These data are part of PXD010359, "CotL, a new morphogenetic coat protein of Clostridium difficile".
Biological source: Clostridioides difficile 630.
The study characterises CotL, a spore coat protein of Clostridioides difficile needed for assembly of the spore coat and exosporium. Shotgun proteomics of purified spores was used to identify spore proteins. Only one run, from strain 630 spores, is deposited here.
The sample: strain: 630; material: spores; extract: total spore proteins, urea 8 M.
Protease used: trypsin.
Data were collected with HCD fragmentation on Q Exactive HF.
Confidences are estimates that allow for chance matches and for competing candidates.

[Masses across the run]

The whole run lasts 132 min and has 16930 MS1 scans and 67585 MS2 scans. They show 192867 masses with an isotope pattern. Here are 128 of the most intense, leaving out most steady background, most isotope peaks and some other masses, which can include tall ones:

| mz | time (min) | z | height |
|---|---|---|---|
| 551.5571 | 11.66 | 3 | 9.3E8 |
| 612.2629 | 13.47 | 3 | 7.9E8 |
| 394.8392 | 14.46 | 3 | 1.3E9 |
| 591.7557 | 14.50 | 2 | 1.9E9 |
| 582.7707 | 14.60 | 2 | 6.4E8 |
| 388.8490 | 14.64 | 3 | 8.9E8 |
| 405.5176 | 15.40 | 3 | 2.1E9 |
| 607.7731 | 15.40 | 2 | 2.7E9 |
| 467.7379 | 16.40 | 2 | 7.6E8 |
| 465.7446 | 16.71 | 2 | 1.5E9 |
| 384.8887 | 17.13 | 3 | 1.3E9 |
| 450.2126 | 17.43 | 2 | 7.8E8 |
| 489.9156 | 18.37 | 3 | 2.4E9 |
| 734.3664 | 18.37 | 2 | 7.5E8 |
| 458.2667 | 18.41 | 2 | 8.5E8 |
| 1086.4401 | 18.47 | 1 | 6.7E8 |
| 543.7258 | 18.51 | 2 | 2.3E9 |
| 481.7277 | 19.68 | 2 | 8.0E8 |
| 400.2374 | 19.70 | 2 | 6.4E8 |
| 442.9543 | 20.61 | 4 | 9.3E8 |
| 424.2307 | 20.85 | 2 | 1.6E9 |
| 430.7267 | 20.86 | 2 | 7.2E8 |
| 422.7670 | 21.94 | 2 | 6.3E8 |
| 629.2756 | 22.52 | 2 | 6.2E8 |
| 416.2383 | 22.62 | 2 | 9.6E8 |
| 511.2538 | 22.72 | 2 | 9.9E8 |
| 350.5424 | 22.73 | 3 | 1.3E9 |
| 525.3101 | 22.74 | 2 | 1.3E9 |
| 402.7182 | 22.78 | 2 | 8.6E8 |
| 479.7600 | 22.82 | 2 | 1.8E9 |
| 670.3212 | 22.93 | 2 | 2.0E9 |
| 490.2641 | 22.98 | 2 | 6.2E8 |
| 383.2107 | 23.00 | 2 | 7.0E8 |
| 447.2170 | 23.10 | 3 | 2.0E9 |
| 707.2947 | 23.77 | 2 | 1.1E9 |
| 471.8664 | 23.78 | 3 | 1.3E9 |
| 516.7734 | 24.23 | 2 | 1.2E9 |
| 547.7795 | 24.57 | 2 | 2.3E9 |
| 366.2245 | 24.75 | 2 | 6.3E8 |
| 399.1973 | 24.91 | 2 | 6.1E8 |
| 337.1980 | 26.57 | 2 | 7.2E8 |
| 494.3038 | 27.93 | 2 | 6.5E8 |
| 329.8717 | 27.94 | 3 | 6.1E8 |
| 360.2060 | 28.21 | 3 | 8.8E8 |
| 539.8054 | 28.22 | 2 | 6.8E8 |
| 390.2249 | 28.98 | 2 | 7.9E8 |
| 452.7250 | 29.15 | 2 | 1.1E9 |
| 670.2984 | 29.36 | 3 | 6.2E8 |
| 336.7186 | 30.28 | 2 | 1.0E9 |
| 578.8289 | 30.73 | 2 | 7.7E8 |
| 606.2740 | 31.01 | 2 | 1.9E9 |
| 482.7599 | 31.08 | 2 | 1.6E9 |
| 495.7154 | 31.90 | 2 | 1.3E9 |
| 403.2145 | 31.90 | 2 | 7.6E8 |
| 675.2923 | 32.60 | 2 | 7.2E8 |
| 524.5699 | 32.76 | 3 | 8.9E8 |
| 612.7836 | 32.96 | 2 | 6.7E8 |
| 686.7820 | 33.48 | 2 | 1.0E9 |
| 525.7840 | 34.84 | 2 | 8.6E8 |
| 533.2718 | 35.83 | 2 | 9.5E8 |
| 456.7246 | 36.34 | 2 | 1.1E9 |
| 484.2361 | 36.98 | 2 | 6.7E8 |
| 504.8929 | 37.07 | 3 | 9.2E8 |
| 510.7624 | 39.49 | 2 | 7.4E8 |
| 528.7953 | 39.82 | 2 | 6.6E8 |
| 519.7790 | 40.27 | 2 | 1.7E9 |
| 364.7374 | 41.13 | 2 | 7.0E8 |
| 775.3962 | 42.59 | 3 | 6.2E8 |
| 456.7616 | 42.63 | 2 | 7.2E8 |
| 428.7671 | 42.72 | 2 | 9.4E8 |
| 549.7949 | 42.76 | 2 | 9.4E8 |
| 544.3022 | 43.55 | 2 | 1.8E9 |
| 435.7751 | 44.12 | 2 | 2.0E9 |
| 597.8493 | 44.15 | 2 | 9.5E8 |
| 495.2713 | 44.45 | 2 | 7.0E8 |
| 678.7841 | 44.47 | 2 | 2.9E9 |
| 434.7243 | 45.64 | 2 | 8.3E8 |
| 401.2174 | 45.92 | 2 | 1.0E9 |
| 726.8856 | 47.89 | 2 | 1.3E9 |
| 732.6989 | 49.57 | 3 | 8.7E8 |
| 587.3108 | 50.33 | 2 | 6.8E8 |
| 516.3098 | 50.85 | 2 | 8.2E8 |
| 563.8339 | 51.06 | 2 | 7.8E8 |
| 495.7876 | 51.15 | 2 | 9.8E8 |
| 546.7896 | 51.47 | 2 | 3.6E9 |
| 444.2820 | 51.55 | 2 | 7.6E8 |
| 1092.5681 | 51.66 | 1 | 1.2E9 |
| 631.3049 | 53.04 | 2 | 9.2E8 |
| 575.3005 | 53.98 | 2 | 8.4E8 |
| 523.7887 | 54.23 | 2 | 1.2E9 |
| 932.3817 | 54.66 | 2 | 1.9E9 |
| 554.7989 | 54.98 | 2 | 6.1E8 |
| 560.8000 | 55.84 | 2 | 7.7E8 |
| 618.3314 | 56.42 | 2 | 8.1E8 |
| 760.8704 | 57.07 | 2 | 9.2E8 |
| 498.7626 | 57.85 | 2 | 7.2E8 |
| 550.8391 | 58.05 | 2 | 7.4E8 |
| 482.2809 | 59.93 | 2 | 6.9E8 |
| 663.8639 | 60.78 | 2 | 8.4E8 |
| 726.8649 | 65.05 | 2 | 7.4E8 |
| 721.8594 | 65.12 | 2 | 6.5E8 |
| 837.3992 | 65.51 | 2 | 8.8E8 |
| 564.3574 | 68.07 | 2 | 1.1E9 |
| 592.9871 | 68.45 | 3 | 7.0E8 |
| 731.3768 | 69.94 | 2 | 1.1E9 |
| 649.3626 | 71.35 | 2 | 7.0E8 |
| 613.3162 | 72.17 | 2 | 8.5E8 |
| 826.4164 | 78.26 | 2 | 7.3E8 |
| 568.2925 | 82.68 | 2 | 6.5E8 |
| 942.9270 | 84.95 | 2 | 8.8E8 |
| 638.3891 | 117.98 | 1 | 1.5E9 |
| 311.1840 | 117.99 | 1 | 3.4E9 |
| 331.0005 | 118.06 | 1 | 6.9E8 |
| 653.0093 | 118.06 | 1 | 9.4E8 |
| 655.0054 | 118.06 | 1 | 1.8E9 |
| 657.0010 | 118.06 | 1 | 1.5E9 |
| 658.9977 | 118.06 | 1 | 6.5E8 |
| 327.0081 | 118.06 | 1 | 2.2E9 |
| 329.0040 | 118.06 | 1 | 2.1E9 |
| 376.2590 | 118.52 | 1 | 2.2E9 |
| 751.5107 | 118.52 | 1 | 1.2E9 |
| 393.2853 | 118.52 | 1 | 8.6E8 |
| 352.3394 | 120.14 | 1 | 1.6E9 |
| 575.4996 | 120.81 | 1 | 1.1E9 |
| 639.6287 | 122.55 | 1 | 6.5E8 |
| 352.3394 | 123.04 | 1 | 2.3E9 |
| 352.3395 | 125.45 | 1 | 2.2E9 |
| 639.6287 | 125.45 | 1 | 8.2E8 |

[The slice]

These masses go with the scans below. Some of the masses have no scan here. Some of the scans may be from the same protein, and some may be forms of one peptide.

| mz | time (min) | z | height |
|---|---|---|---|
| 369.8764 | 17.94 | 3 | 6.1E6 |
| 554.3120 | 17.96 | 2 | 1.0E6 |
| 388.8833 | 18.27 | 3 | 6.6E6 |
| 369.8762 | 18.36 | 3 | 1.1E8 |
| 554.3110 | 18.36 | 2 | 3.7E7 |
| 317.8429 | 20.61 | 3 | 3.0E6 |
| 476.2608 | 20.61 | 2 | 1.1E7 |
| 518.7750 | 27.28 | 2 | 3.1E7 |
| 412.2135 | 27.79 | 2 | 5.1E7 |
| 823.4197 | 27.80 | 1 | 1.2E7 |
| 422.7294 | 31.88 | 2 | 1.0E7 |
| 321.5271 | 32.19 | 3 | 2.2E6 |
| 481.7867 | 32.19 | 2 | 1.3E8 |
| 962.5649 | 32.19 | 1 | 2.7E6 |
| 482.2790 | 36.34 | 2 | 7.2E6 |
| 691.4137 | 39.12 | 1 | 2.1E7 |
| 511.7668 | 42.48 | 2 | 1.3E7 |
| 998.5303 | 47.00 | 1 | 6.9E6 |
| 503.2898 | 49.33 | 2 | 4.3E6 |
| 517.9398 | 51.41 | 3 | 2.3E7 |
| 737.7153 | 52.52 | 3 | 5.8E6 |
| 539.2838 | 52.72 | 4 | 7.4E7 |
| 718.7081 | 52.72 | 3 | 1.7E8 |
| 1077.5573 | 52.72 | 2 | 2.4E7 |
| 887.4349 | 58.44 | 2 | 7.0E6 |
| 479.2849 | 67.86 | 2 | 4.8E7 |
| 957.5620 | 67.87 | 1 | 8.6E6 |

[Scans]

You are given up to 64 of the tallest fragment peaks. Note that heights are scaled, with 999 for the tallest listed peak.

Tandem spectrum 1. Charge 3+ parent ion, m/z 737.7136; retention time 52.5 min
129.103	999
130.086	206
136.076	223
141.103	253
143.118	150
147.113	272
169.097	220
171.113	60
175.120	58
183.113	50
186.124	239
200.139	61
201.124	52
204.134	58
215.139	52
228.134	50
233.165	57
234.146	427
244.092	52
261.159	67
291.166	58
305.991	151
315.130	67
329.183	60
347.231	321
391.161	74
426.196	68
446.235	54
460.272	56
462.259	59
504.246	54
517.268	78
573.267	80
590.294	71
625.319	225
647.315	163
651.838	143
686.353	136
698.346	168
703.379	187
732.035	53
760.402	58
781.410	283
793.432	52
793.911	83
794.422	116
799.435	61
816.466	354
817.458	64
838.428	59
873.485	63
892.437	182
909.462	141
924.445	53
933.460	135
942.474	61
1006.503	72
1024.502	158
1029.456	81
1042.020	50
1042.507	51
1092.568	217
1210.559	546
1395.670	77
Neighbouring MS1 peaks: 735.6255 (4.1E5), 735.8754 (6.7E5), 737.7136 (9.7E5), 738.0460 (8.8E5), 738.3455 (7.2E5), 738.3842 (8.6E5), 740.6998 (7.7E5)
Interpretation: KAENFIIK[Carbamidomethyl]GEDQGVYDLSK
Conf.: moderate
Protein: Spore coat protein (sipL, Q181G7), if the peptide is right
Fragment matches: {"147.11": "y1", "234.15": "y2", "347.23": "y3", "462.26": "y4", "625.32": "y5", "781.41": "y7", "909.46": "y8", "1024.50": "y9", "1210.56": "y11", "1395.67": "y12", "698.35": "y12 2+", "1006.50": "y17 2+", "1042.02": "y18 2+", "200.14": "b2", "329.18": "b3", "590.29": "b5", "703.38": "b6", "816.47": "b7", "651.84": "b11 2+", "793.91": "b14 2+", "129.10": "y1-H2O", "130.09": "y1-NH3", "892.44": "y8-NH3", "446.24": "y8-H2O 2+", "504.25": "y9-NH3 2+", "933.46": "y16-NH3 2+", "183.11": "b2-NH3", "426.20": "b4-NH3", "573.27": "b5-NH3", "686.35": "b6-NH3", "799.44": "b7-NH3", "924.45": "b16-NH3 2+", "732.04": "prec-NH3 3+", "201.12": "internal LS", "233.17": "internal FI-CO", "244.09": "internal EN", "261.16": "internal FI", "315.13": "internal AEN", "391.16": "internal ENF", "136.08": "Y immonium"}

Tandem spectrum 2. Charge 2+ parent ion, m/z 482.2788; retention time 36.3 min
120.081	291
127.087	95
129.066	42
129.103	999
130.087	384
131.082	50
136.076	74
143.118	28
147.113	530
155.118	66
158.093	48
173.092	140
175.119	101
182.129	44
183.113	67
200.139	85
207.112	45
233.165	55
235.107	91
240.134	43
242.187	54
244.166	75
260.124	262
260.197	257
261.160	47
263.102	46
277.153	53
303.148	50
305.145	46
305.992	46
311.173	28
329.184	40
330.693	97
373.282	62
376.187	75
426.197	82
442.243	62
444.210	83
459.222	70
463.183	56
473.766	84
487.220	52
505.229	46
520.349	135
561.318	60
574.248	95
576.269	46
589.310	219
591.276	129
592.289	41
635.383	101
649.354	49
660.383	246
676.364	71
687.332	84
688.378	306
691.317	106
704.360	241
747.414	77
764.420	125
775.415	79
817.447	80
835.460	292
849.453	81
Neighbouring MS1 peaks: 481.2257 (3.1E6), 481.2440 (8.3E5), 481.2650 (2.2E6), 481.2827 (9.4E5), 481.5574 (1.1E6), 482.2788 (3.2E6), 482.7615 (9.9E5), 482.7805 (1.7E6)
Interpretation: KAEN[Deamidated]FIIK
Conf.: very strong
Protein: Spore coat protein (sipL, Q181G7)
Fragment matches: {"147.11": "y1", "260.20": "y2", "373.28": "y3", "520.35": "y4", "635.38": "y5", "764.42": "y6", "835.46": "y7", "200.14": "b2", "329.18": "b3", "444.21": "b4", "591.28": "b5", "704.36": "b6", "817.45": "b7", "129.10": "y1-H2O", "130.09": "y1-NH3", "242.19": "y2-H2O", "182.13": "b2-H2O", "183.11": "b2-NH3", "311.17": "b3-H2O", "426.20": "b4-H2O", "574.25": "b5-NH3", "687.33": "b6-NH3", "676.36": "a6", "473.77": "prec-NH3 2+", "233.17": "internal FI-CO", "235.11": "internal N[Deamidated]F-CO", "261.16": "internal FI", "263.10": "internal N[Deamidated]F", "376.19": "internal N[Deamidated]FI", "463.18": "internal AEN[Deamidated]F", "505.23": "internal EN[Deamidated]FI", "120.08": "F immonium"}

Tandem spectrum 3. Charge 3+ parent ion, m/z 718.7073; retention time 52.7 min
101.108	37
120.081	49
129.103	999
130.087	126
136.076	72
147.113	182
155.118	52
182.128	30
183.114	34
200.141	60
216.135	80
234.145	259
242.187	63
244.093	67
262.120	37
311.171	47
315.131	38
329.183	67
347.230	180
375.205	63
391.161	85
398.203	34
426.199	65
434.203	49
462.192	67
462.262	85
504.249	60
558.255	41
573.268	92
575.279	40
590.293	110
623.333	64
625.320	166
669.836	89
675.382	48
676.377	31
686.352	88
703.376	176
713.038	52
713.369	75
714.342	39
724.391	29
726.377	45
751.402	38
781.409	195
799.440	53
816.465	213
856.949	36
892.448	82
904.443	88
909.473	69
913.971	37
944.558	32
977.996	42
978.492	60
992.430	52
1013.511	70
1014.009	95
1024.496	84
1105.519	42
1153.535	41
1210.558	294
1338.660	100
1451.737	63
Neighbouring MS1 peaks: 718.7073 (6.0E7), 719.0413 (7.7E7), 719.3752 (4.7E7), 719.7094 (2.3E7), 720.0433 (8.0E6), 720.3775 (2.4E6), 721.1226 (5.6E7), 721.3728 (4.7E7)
Relative to scan 2, the neutral mass is about 1190.56 Da heavier. The peaks in common include that scan's b2, b3 and y1.
Interpretation: KAENFIIKGEDQGVYDLSK
Conf.: very strong
Protein: Spore coat protein (sipL, Q181G7)
Fragment matches: {"147.11": "y1", "234.15": "y2", "347.23": "y3", "462.26": "y4", "625.32": "y5", "724.39": "y6", "781.41": "y7", "909.47": "y8", "1024.50": "y9", "1153.54": "y10", "1210.56": "y11", "1338.66": "y12", "669.84": "y12 2+", "1451.74": "y13", "726.38": "y13 2+", "978.00": "y17 2+", "1013.51": "y18 2+", "200.14": "b2", "329.18": "b3", "590.29": "b5", "703.38": "b6", "816.47": "b7", "944.56": "b8", "623.33": "b11 2+", "904.44": "b16 2+", "129.10": "y1-H2O", "130.09": "y1-NH3", "216.14": "y2-H2O", "892.45": "y8-NH3", "182.13": "b2-H2O", "183.11": "b2-NH3", "311.17": "b3-H2O", "426.20": "b4-NH3", "573.27": "b5-NH3", "686.35": "b6-NH3", "799.44": "b7-NH3", "101.11": "a1", "675.38": "a6", "713.04": "prec-NH3 3+", "242.19": "internal IK", "244.09": "internal EN", "262.12": "internal NF", "315.13": "internal AEN", "375.21": "internal NFI", "391.16": "internal ENF", "504.25": "internal ENFI", "120.08": "F immonium", "136.08": "Y immonium", "713.37": "prec-NH3 3+ isotope", "978.49": "y17 2+ isotope", "1014.01": "y18 2+ isotope"}

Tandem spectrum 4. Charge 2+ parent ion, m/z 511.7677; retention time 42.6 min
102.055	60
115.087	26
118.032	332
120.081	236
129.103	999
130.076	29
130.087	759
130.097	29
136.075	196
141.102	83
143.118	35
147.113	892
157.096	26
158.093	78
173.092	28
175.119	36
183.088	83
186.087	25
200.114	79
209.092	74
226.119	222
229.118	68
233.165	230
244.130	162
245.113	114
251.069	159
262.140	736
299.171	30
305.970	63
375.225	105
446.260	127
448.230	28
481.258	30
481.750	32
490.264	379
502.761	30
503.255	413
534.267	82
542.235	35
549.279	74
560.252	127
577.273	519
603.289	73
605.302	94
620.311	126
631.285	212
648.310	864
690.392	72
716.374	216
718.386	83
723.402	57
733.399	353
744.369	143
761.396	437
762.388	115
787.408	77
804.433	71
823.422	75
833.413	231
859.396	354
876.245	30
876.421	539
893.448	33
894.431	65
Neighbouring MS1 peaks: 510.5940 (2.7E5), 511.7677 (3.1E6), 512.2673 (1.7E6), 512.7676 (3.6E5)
Interpretation: [Carbamyl]-RFTEALDK
Conf.: strong
Protein: Spore coat protein (sipL, Q181G7)
Fragment matches: {"147.11": "y1", "262.14": "y2", "375.23": "y3", "446.26": "y4", "823.42": "y7", "200.11": "b1", "448.23": "b3", "577.27": "b4", "648.31": "b5", "761.40": "b6", "876.42": "b7", "129.10": "y1-H2O", "130.09": "y1-NH3", "244.13": "y2-H2O", "245.11": "y2-NH3", "560.25": "b4-NH3", "631.29": "b5-NH3", "744.37": "b6-NH3", "859.40": "b7-NH3", "549.28": "a4", "620.31": "a5", "733.40": "a6", "502.76": "prec-H2O 2+", "503.26": "prec-NH3 2+", "229.12": "internal LD", "102.06": "E immonium", "120.08": "F immonium"}

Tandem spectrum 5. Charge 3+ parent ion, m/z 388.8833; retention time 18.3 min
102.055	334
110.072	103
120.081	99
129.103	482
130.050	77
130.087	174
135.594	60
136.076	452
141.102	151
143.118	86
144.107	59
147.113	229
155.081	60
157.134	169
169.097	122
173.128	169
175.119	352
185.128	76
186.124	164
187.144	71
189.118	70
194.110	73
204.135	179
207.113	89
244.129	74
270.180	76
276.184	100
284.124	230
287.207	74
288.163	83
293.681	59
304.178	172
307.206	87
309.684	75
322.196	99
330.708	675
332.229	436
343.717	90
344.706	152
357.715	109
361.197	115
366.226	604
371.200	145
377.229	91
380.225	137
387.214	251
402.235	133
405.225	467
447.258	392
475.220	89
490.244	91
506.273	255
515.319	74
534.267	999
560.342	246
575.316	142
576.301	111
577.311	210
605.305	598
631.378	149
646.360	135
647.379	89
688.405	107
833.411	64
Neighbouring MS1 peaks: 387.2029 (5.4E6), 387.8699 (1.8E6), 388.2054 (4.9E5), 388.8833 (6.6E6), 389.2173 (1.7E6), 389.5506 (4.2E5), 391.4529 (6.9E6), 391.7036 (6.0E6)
Interpretation: RFTEALDK[Carbamidomethyl]K
Conf.: moderate
Protein: Spore coat protein (sipL, Q181G7), if the peptide is right
Fragment matches: {"147.11": "y1", "332.23": "y2", "447.26": "y3", "560.34": "y4", "631.38": "y5", "304.18": "b2", "405.23": "b3", "534.27": "b4", "605.31": "b5", "833.41": "b7", "129.10": "y1-H2O", "130.09": "y1-NH3", "387.21": "b3-H2O", "194.11": "b3-H2O 2+", "276.18": "a2", "377.23": "a3", "506.27": "a4", "577.31": "a5", "102.06": "E immonium", "120.08": "F immonium"}

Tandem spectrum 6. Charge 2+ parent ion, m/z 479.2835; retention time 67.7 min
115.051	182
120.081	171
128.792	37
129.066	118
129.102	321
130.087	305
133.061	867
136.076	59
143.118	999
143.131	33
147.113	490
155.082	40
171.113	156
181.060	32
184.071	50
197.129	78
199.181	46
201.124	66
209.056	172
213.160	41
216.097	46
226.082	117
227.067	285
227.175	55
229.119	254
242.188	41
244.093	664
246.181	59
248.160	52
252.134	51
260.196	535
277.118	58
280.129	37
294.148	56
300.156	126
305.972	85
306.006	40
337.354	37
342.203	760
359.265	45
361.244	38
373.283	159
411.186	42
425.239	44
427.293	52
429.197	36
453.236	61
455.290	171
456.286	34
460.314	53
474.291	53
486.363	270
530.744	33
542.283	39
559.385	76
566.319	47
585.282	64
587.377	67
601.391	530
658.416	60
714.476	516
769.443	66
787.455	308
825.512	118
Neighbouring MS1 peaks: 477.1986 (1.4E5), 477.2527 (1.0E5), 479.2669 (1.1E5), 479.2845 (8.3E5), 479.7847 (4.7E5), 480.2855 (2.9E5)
Interpretation: DQIDLIIK
Conf.: very strong
Protein: Spore coat protein (sipL, Q181G7)
Fragment matches: {"147.11": "y1", "260.20": "y2", "373.28": "y3", "486.36": "y4", "601.39": "y5", "714.48": "y6", "244.09": "b2", "585.28": "b5", "129.10": "y1-H2O", "130.09": "y1-NH3", "242.19": "y2-H2O", "825.51": "y7-NH3", "226.08": "b2-H2O", "227.07": "b2-NH3", "216.10": "a2", "342.20": "internal IDL"}

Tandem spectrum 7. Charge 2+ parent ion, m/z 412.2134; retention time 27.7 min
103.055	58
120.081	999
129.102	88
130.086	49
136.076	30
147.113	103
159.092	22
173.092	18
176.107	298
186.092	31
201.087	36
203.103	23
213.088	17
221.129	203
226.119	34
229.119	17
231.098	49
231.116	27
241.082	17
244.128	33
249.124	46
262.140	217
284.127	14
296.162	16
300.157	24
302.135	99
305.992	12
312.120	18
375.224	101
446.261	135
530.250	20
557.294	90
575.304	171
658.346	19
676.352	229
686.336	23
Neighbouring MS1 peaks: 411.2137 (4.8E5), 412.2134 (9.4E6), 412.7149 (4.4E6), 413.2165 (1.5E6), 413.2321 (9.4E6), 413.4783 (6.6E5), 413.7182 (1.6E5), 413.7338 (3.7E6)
Relative to scan 4, the neutral mass is about 199.11 Da lighter. Recurring here: scan 4's y1, y2, y3 and y4. Shifted by that mass: that scan's b3 to 249.12 (b2 here).
Interpretation: FTEALDK
Conf.: very strong
Protein: Spore coat protein (sipL, Q181G7)
Fragment matches: {"147.11": "y1", "262.14": "y2", "375.22": "y3", "446.26": "y4", "575.30": "y5", "676.35": "y6", "249.12": "b2", "129.10": "y1-H2O", "130.09": "y1-NH3", "244.13": "y2-H2O", "557.29": "y5-H2O", "658.35": "y6-H2O", "231.12": "b2-H2O", "221.13": "a2", "173.09": "internal EA-CO", "201.09": "internal EA", "203.10": "internal TE-CO", "213.09": "internal TE-H2O", "229.12": "internal LD", "231.10": "internal TE", "300.16": "internal ALD", "302.14": "internal TEA", "120.08": "F immonium"}

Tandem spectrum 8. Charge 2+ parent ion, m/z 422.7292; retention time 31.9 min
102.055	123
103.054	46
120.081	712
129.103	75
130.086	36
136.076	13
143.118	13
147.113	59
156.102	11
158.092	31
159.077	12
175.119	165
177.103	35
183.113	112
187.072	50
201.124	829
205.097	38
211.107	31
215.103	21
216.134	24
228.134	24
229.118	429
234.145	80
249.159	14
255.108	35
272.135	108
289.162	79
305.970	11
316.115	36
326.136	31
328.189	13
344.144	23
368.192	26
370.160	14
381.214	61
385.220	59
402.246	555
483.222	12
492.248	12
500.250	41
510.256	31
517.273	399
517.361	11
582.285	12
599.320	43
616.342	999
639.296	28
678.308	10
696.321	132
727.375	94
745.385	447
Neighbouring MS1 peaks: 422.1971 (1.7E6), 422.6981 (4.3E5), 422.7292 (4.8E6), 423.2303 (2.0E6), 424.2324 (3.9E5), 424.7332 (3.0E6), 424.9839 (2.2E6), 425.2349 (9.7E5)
Interpretation: VEVDLNR
Conf.: very strong
Protein: Spore coat protein (sipL, Q181G7)
Fragment matches: {"175.12": "y1", "289.16": "y2", "402.25": "y3", "517.27": "y4", "616.34": "y5", "745.39": "y6", "229.12": "b2", "328.19": "b3", "158.09": "y1-NH3", "272.14": "y2-NH3", "385.22": "y3-NH3", "500.25": "y4-NH3", "599.32": "y5-NH3", "727.38": "y6-H2O", "211.11": "b2-H2O", "201.12": "a2", "215.10": "internal VD", "228.13": "internal LN", "326.14": "internal EVD-H2O", "344.14": "internal EVD", "102.06": "E immonium"}

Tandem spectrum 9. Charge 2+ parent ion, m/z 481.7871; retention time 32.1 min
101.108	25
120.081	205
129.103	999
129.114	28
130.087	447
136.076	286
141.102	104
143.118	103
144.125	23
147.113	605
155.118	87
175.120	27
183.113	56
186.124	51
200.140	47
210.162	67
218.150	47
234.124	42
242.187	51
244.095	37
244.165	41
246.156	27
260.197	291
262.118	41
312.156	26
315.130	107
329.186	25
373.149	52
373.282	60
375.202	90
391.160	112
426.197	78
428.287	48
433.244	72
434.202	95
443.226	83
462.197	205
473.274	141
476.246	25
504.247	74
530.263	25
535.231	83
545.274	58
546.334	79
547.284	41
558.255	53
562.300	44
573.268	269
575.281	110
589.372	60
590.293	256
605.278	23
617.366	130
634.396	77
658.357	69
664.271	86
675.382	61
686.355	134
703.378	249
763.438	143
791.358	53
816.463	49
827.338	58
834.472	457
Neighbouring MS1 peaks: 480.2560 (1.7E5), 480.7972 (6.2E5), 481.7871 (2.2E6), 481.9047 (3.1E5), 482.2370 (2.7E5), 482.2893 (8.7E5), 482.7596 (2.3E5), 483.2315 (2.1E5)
Against scan 2, the neutral mass is about 0.98 Da lighter. Recurring here: that scan's b2, b3, y1, y2 and y3. Moved by the same mass: that scan's b4 to 443.23, b5 to 590.29, b6 to 703.38, b7 to 816.46, y5 to 634.40.
Interpretation: KAENFIIK
Conf.: very strong
Protein: Spore coat protein (sipL, Q181G7)
Fragment matches: {"147.11": "y1", "260.20": "y2", "373.28": "y3", "634.40": "y5", "763.44": "y6", "834.47": "y7", "200.14": "b2", "329.19": "b3", "443.23": "b4", "590.29": "b5", "703.38": "b6", "816.46": "b7", "129.10": "y1-H2O", "130.09": "y1-NH3", "242.19": "y2-H2O", "617.37": "y5-NH3", "183.11": "b2-NH3", "312.16": "b3-NH3", "426.20": "b4-NH3", "573.27": "b5-NH3", "686.36": "b6-NH3", "101.11": "a1", "562.30": "a5", "675.38": "a6", "473.27": "prec-NH3 2+", "234.12": "internal NF-CO", "244.10": "internal EN", "262.12": "internal NF", "315.13": "internal AEN", "373.15": "internal ENF-H2O", "375.20": "internal NFI", "391.16": "internal ENF", "462.20": "internal AENF", "504.25": "internal ENFI", "120.08": "F immonium"}

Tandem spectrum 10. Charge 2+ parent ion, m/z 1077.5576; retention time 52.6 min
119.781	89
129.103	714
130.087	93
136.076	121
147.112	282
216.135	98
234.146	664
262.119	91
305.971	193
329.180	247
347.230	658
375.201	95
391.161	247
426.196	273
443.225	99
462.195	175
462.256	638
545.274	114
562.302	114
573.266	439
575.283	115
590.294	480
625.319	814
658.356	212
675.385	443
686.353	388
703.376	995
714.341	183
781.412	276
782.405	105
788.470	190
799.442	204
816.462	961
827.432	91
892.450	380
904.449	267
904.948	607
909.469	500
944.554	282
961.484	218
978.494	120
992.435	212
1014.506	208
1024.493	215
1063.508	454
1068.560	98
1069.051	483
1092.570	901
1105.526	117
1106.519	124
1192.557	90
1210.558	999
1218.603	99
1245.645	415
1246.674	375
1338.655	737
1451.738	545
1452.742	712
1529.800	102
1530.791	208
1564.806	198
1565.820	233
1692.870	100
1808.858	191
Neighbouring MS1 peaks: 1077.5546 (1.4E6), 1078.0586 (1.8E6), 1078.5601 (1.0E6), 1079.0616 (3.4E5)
Same neutral mass as scan 3, in a different charge state and at about the same time. Shared peaks include that scan's y4, y5, y7, y8, y9, y11, y12 and y13.
Interpretation: KAENFIIKGEDQGVYDLSK
Conf.: very strong
Protein: Spore coat protein (sipL, Q181G7)
Fragment matches: {"147.11": "y1", "234.15": "y2", "347.23": "y3", "462.26": "y4", "625.32": "y5", "781.41": "y7", "909.47": "y8", "1024.49": "y9", "1210.56": "y11", "1338.66": "y12", "1451.74": "y13", "1564.81": "y14", "329.18": "b3", "443.23": "b4", "590.29": "b5", "703.38": "b6", "816.46": "b7", "944.55": "b8", "1245.65": "b11", "1529.80": "b14", "1692.87": "b15", "904.45": "b16 2+", "129.10": "y1-H2O", "130.09": "y1-NH3", "216.14": "y2-H2O", "892.45": "y8-NH3", "1192.56": "y11-H2O", "904.95": "y16-NH3 2+", "426.20": "b4-NH3", "573.27": "b5-NH3", "686.35": "b6-NH3", "799.44": "b7-NH3", "562.30": "a5", "675.39": "a6", "788.47": "a7", "1068.56": "prec-H2O 2+", "1069.05": "prec-NH3 2+", "262.12": "internal NF", "375.20": "internal NFI", "391.16": "internal ENF", "462.20": "internal AENF", "136.08": "Y immonium", "1452.74": "y13 isotope", "1565.82": "y14 isotope"}

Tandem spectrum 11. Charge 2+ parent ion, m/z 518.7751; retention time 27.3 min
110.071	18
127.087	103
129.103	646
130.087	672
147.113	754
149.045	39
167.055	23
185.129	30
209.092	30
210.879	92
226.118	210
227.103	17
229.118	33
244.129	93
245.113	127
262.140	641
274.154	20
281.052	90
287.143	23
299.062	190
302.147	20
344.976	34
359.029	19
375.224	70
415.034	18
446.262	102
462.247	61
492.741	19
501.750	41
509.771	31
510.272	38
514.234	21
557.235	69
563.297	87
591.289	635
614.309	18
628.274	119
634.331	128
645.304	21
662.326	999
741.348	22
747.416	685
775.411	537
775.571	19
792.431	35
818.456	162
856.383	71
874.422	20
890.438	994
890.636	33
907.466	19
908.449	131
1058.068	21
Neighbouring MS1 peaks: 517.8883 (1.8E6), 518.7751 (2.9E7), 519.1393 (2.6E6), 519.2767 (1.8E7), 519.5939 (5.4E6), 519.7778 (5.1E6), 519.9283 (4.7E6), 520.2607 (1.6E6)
Compared with scan 4, this peptide measures about 14.01 Da heavier. Recurring here: that scan's y1, y2, y3 and y4. Moved by the same mass: scan 4's b3 to 462.25, b4 to 591.29, b5 to 662.33, b6 to 775.41, b7 to 890.44.
Interpretation: [Carbamidomethyl]-RFTEALDK
Conf.: moderate
Protein: Spore coat protein (sipL, Q181G7), if the peptide is right
Fragment matches: {"147.11": "y1", "262.14": "y2", "375.22": "y3", "446.26": "y4", "462.25": "b3", "591.29": "b4", "662.33": "b5", "775.41": "b6", "890.44": "b7", "129.10": "y1-H2O", "130.09": "y1-NH3", "244.13": "y2-H2O", "245.11": "y2-NH3", "287.14": "b4-H2O 2+", "645.30": "b5-NH3", "563.30": "a4", "634.33": "a5", "747.42": "a6", "509.77": "prec-H2O 2+", "185.13": "internal AL", "229.12": "internal LD", "510.27": "prec-H2O 2+ isotope"}

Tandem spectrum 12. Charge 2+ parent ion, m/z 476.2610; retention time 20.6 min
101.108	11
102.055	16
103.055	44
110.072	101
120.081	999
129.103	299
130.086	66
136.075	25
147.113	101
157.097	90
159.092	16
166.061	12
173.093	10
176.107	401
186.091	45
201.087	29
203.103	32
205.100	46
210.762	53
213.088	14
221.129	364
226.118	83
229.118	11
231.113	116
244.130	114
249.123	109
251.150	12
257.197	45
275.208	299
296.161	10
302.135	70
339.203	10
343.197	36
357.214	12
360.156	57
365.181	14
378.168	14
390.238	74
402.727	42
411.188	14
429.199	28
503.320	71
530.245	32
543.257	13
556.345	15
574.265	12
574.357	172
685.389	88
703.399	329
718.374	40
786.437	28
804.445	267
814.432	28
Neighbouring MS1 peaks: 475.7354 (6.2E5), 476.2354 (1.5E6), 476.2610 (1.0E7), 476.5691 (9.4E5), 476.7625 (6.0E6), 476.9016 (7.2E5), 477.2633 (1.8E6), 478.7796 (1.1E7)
Compared with scan 7, this peptide measures about 128.10 Da heavier. Shared peaks include scan 7's b2 and y1. Moved by the same mass: that scan's y2 to 390.24 (y3 here), y3 to 503.32 (y4 here), y4 to 574.36 (y5 here), y5 to 703.40 (y6 here), y6 to 804.45 (y7 here).
Interpretation: FTEALDKK
Conf.: very strong
Protein: Spore coat protein (sipL, Q181G7)
Fragment matches: {"147.11": "y1", "275.21": "y2", "390.24": "y3", "503.32": "y4", "574.36": "y5", "703.40": "y6", "804.45": "y7", "402.73": "y7 2+", "249.12": "b2", "378.17": "b3", "129.10": "y1-H2O", "130.09": "y1-NH3", "257.20": "y2-H2O", "556.35": "y5-H2O", "685.39": "y6-H2O", "343.20": "y6-H2O 2+", "786.44": "y7-H2O", "231.11": "b2-H2O", "360.16": "b3-H2O", "221.13": "a2", "173.09": "internal EA-CO", "201.09": "internal EA", "229.12": "internal LD", "244.13": "internal DK", "302.14": "internal TEA", "357.21": "internal LDK", "429.20": "internal EALD", "101.11": "K immonium", "102.06": "E immonium", "120.08": "F immonium"}

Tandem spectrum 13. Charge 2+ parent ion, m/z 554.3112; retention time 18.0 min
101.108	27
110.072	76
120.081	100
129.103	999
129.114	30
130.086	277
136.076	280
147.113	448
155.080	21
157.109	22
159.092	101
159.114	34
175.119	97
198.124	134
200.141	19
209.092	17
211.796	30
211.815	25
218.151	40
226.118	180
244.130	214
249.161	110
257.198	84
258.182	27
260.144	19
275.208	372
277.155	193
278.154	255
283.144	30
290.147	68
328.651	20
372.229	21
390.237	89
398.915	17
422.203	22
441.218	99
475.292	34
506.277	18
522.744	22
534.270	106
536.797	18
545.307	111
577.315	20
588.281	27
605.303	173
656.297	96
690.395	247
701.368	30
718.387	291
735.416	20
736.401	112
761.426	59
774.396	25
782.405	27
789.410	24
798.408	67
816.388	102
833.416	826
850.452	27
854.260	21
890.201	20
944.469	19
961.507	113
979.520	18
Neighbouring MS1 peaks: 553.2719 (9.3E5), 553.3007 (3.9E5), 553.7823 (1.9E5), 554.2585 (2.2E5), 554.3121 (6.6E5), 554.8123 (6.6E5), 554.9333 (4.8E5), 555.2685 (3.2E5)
Relative to scan 12, this peptide measures about 156.10 Da heavier. The peaks in common include that scan's y1, y2 and y3. Shifted by that mass: scan 12's b3 to 534.27 (b4 here).
Interpretation: RFTEALDKK
Conf.: very strong
Protein: Spore coat protein (sipL, Q181G7)
Fragment matches: {"147.11": "y1", "275.21": "y2", "390.24": "y3", "534.27": "b4", "605.30": "b5", "718.39": "b6", "833.42": "b7", "961.51": "b8", "129.10": "y1-H2O", "130.09": "y1-NH3", "257.20": "y2-H2O", "258.18": "y2-NH3", "372.23": "y3-H2O", "588.28": "b5-NH3", "701.37": "b6-NH3", "816.39": "b7-NH3", "129.11": "a1", "690.40": "a6", "545.31": "prec-H2O 2+", "244.13": "internal DK", "101.11": "K immonium", "120.08": "F immonium"}

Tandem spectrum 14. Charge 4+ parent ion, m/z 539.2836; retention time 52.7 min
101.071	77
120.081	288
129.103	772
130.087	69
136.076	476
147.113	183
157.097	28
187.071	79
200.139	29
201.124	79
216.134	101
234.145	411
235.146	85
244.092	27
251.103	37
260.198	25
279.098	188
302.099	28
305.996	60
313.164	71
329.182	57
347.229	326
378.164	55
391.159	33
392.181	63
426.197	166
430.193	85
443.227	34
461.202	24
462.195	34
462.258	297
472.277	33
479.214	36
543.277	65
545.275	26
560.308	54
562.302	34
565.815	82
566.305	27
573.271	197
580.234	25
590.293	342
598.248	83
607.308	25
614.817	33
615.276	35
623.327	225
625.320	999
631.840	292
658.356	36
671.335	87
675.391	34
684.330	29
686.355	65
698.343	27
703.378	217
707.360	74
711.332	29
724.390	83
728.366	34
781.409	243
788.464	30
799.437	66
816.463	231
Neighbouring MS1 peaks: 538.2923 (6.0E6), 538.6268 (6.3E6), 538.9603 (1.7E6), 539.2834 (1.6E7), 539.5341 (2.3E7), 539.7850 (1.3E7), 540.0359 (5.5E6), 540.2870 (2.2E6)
The same neutral mass as scan 10, in a different charge state and at about the same time. The peaks in common include that scan's b6, b7, y1, y2, y3, y4, y5 and y7.
Interpretation: KAENFIIKGEDQGVYDLSK
Conf.: very strong
Protein: Spore coat protein (sipL, Q181G7)
Fragment matches: {"147.11": "y1", "234.15": "y2", "347.23": "y3", "462.26": "y4", "625.32": "y5", "313.16": "y5 2+", "724.39": "y6", "781.41": "y7", "200.14": "b2", "329.18": "b3", "443.23": "b4", "590.29": "b5", "703.38": "b6", "816.46": "b7", "565.82": "b10 2+", "623.33": "b11 2+", "129.10": "y1-H2O", "130.09": "y1-NH3", "216.13": "y2-H2O", "607.31": "y5-H2O", "707.36": "y6-NH3", "426.20": "b4-NH3", "573.27": "b5-NH3", "686.36": "b6-NH3", "799.44": "b7-NH3", "614.82": "b11-NH3 2+", "562.30": "a5", "788.46": "a7", "157.10": "internal GV", "187.07": "internal GE", "201.12": "internal LS", "244.09": "internal EN", "251.10": "internal YD-CO", "279.10": "internal YD", "302.10": "internal GED", "378.16": "internal VYD", "391.16": "internal ENF", "392.18": "internal YDL", "430.19": "internal KGED", "462.20": "internal AENF", "479.21": "internal YDLS", "101.07": "Q immonium", "120.08": "F immonium", "136.08": "Y immonium", "235.15": "y2 isotope"}

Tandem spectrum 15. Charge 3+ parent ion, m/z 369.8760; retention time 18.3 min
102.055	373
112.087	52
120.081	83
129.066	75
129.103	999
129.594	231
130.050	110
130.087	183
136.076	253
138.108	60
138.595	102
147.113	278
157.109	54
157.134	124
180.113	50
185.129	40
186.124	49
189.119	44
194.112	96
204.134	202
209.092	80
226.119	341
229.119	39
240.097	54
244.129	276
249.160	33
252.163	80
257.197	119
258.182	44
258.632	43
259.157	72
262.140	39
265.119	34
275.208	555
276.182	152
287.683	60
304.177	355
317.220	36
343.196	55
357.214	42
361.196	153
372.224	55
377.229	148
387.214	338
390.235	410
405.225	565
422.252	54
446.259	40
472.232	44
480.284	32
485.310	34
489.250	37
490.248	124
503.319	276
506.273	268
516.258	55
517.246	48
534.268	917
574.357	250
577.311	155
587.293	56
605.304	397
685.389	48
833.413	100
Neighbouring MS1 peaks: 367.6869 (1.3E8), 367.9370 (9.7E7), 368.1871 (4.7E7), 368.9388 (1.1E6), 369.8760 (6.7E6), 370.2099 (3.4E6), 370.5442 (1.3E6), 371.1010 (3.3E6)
The same neutral mass as scan 13, at another charge and at about the same time. The peaks in common include scan 13's b4, b5, b7, y1, y2 and y3.
Interpretation: RFTEALDKK
Conf.: very strong
Protein: Spore coat protein (sipL, Q181G7)
Fragment matches: {"147.11": "y1", "275.21": "y2", "138.11": "y2 2+", "390.24": "y3", "503.32": "y4", "252.16": "y4 2+", "574.36": "y5", "287.68": "y5 2+", "304.18": "b2", "405.23": "b3", "534.27": "b4", "605.30": "b5", "833.41": "b7", "129.10": "y1-H2O", "130.09": "y1-NH3", "257.20": "y2-H2O", "258.18": "y2-NH3", "129.59": "y2-NH3 2+", "372.22": "y3-H2O", "485.31": "y4-H2O", "685.39": "y6-H2O", "343.20": "y6-H2O 2+", "387.21": "b3-H2O", "194.11": "b3-H2O 2+", "516.26": "b4-H2O", "517.25": "b4-NH3", "258.63": "b4-H2O 2+", "587.29": "b5-H2O", "276.18": "a2", "377.23": "a3", "506.27": "a4", "577.31": "a5", "157.13": "internal AL-CO", "185.13": "internal AL", "229.12": "internal LD", "244.13": "internal DK", "357.21": "internal LDK", "102.06": "E immonium", "112.09": "R-NH3 immonium", "120.08": "F immonium"}

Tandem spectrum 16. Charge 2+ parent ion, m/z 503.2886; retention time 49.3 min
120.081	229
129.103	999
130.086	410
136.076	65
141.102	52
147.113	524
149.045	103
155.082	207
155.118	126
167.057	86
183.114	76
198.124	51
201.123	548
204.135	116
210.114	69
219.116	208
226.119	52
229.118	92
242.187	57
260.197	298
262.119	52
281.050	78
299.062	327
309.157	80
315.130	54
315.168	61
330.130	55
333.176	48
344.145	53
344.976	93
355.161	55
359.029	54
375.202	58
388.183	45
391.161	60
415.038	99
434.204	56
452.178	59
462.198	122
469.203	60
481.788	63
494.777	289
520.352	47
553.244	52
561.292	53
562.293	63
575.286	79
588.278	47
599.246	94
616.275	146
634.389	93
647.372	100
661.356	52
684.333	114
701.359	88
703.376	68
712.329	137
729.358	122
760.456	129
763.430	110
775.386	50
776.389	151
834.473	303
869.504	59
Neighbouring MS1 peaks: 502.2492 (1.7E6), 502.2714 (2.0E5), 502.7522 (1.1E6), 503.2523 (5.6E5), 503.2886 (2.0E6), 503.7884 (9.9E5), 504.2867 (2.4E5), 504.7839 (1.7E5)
Relative to scan 9, this peptide measures about 43.00 Da heavier. The peaks in common include that scan's y1, y2, y5, y6 and y7.
Interpretation: [Carbamyl]-KAENFIIK
Conf.: strong
Protein: Spore coat protein (sipL, Q181G7)
Fragment matches: {"147.11": "y1", "260.20": "y2", "520.35": "y4", "634.39": "y5", "763.43": "y6", "834.47": "y7", "129.10": "y1-H2O", "130.09": "y1-NH3", "242.19": "y2-H2O", "226.12": "b2-NH3", "355.16": "b3-NH3", "469.20": "b4-NH3", "616.28": "b5-NH3", "729.36": "b6-NH3", "494.78": "prec-NH3 2+", "315.13": "internal AEN", "375.20": "internal NFI", "391.16": "internal ENF", "462.20": "internal AENF", "120.08": "F immonium"}

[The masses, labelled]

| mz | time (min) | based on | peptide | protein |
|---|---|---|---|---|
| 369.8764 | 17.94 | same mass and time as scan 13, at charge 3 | RFTEALDKK | sipL |
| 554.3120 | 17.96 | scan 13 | RFTEALDKK | sipL |
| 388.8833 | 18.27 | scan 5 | RFTEALDK[Carbamidomethyl]K (uncertain) | sipL, if the peptide is right |
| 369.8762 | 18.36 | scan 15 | RFTEALDKK | sipL |
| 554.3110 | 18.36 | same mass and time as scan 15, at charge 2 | RFTEALDKK | sipL |
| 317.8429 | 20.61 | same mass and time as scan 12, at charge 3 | FTEALDKK | sipL |
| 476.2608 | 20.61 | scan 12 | FTEALDKK | sipL |
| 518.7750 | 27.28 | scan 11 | [Carbamidomethyl]-RFTEALDK (uncertain) | sipL, if the peptide is right |
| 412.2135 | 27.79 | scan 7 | FTEALDK | sipL |
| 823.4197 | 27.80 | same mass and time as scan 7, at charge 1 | FTEALDK | sipL |
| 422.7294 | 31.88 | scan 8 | VEVDLNR | sipL |
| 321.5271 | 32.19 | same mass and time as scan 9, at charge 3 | KAENFIIK | sipL |
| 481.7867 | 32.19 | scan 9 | KAENFIIK | sipL |
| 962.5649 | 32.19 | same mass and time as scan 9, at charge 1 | KAENFIIK | sipL |
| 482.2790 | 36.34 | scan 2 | KAEN[Deamidated]FIIK | sipL |
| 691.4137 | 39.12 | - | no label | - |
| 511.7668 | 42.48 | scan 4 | [Carbamyl]-RFTEALDK | sipL |
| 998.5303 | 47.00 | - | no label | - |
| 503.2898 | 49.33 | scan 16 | [Carbamyl]-KAENFIIK | sipL |
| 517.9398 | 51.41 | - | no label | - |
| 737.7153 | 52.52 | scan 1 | KAENFIIK[Carbamidomethyl]GEDQGVYDLSK (uncertain) | sipL, if the peptide is right |
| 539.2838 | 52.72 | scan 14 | KAENFIIKGEDQGVYDLSK | sipL |
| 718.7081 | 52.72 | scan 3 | KAENFIIKGEDQGVYDLSK | sipL |
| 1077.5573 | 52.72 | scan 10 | KAENFIIKGEDQGVYDLSK | sipL |
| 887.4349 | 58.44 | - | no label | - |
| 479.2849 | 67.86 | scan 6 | DQIDLIIK | sipL |
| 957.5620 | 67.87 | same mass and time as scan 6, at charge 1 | DQIDLIIK | sipL |

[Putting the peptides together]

- Scans 2, 3, 4, 6, 7, 8, 9, 10, 12, 13, 14, 15 and 16: 8 peptides of Spore coat protein (sipL, Q181G7). These scans cover residues 416-430 and 433-459 of its 516 residues. Scans 1, 5 and 11 may belong here too.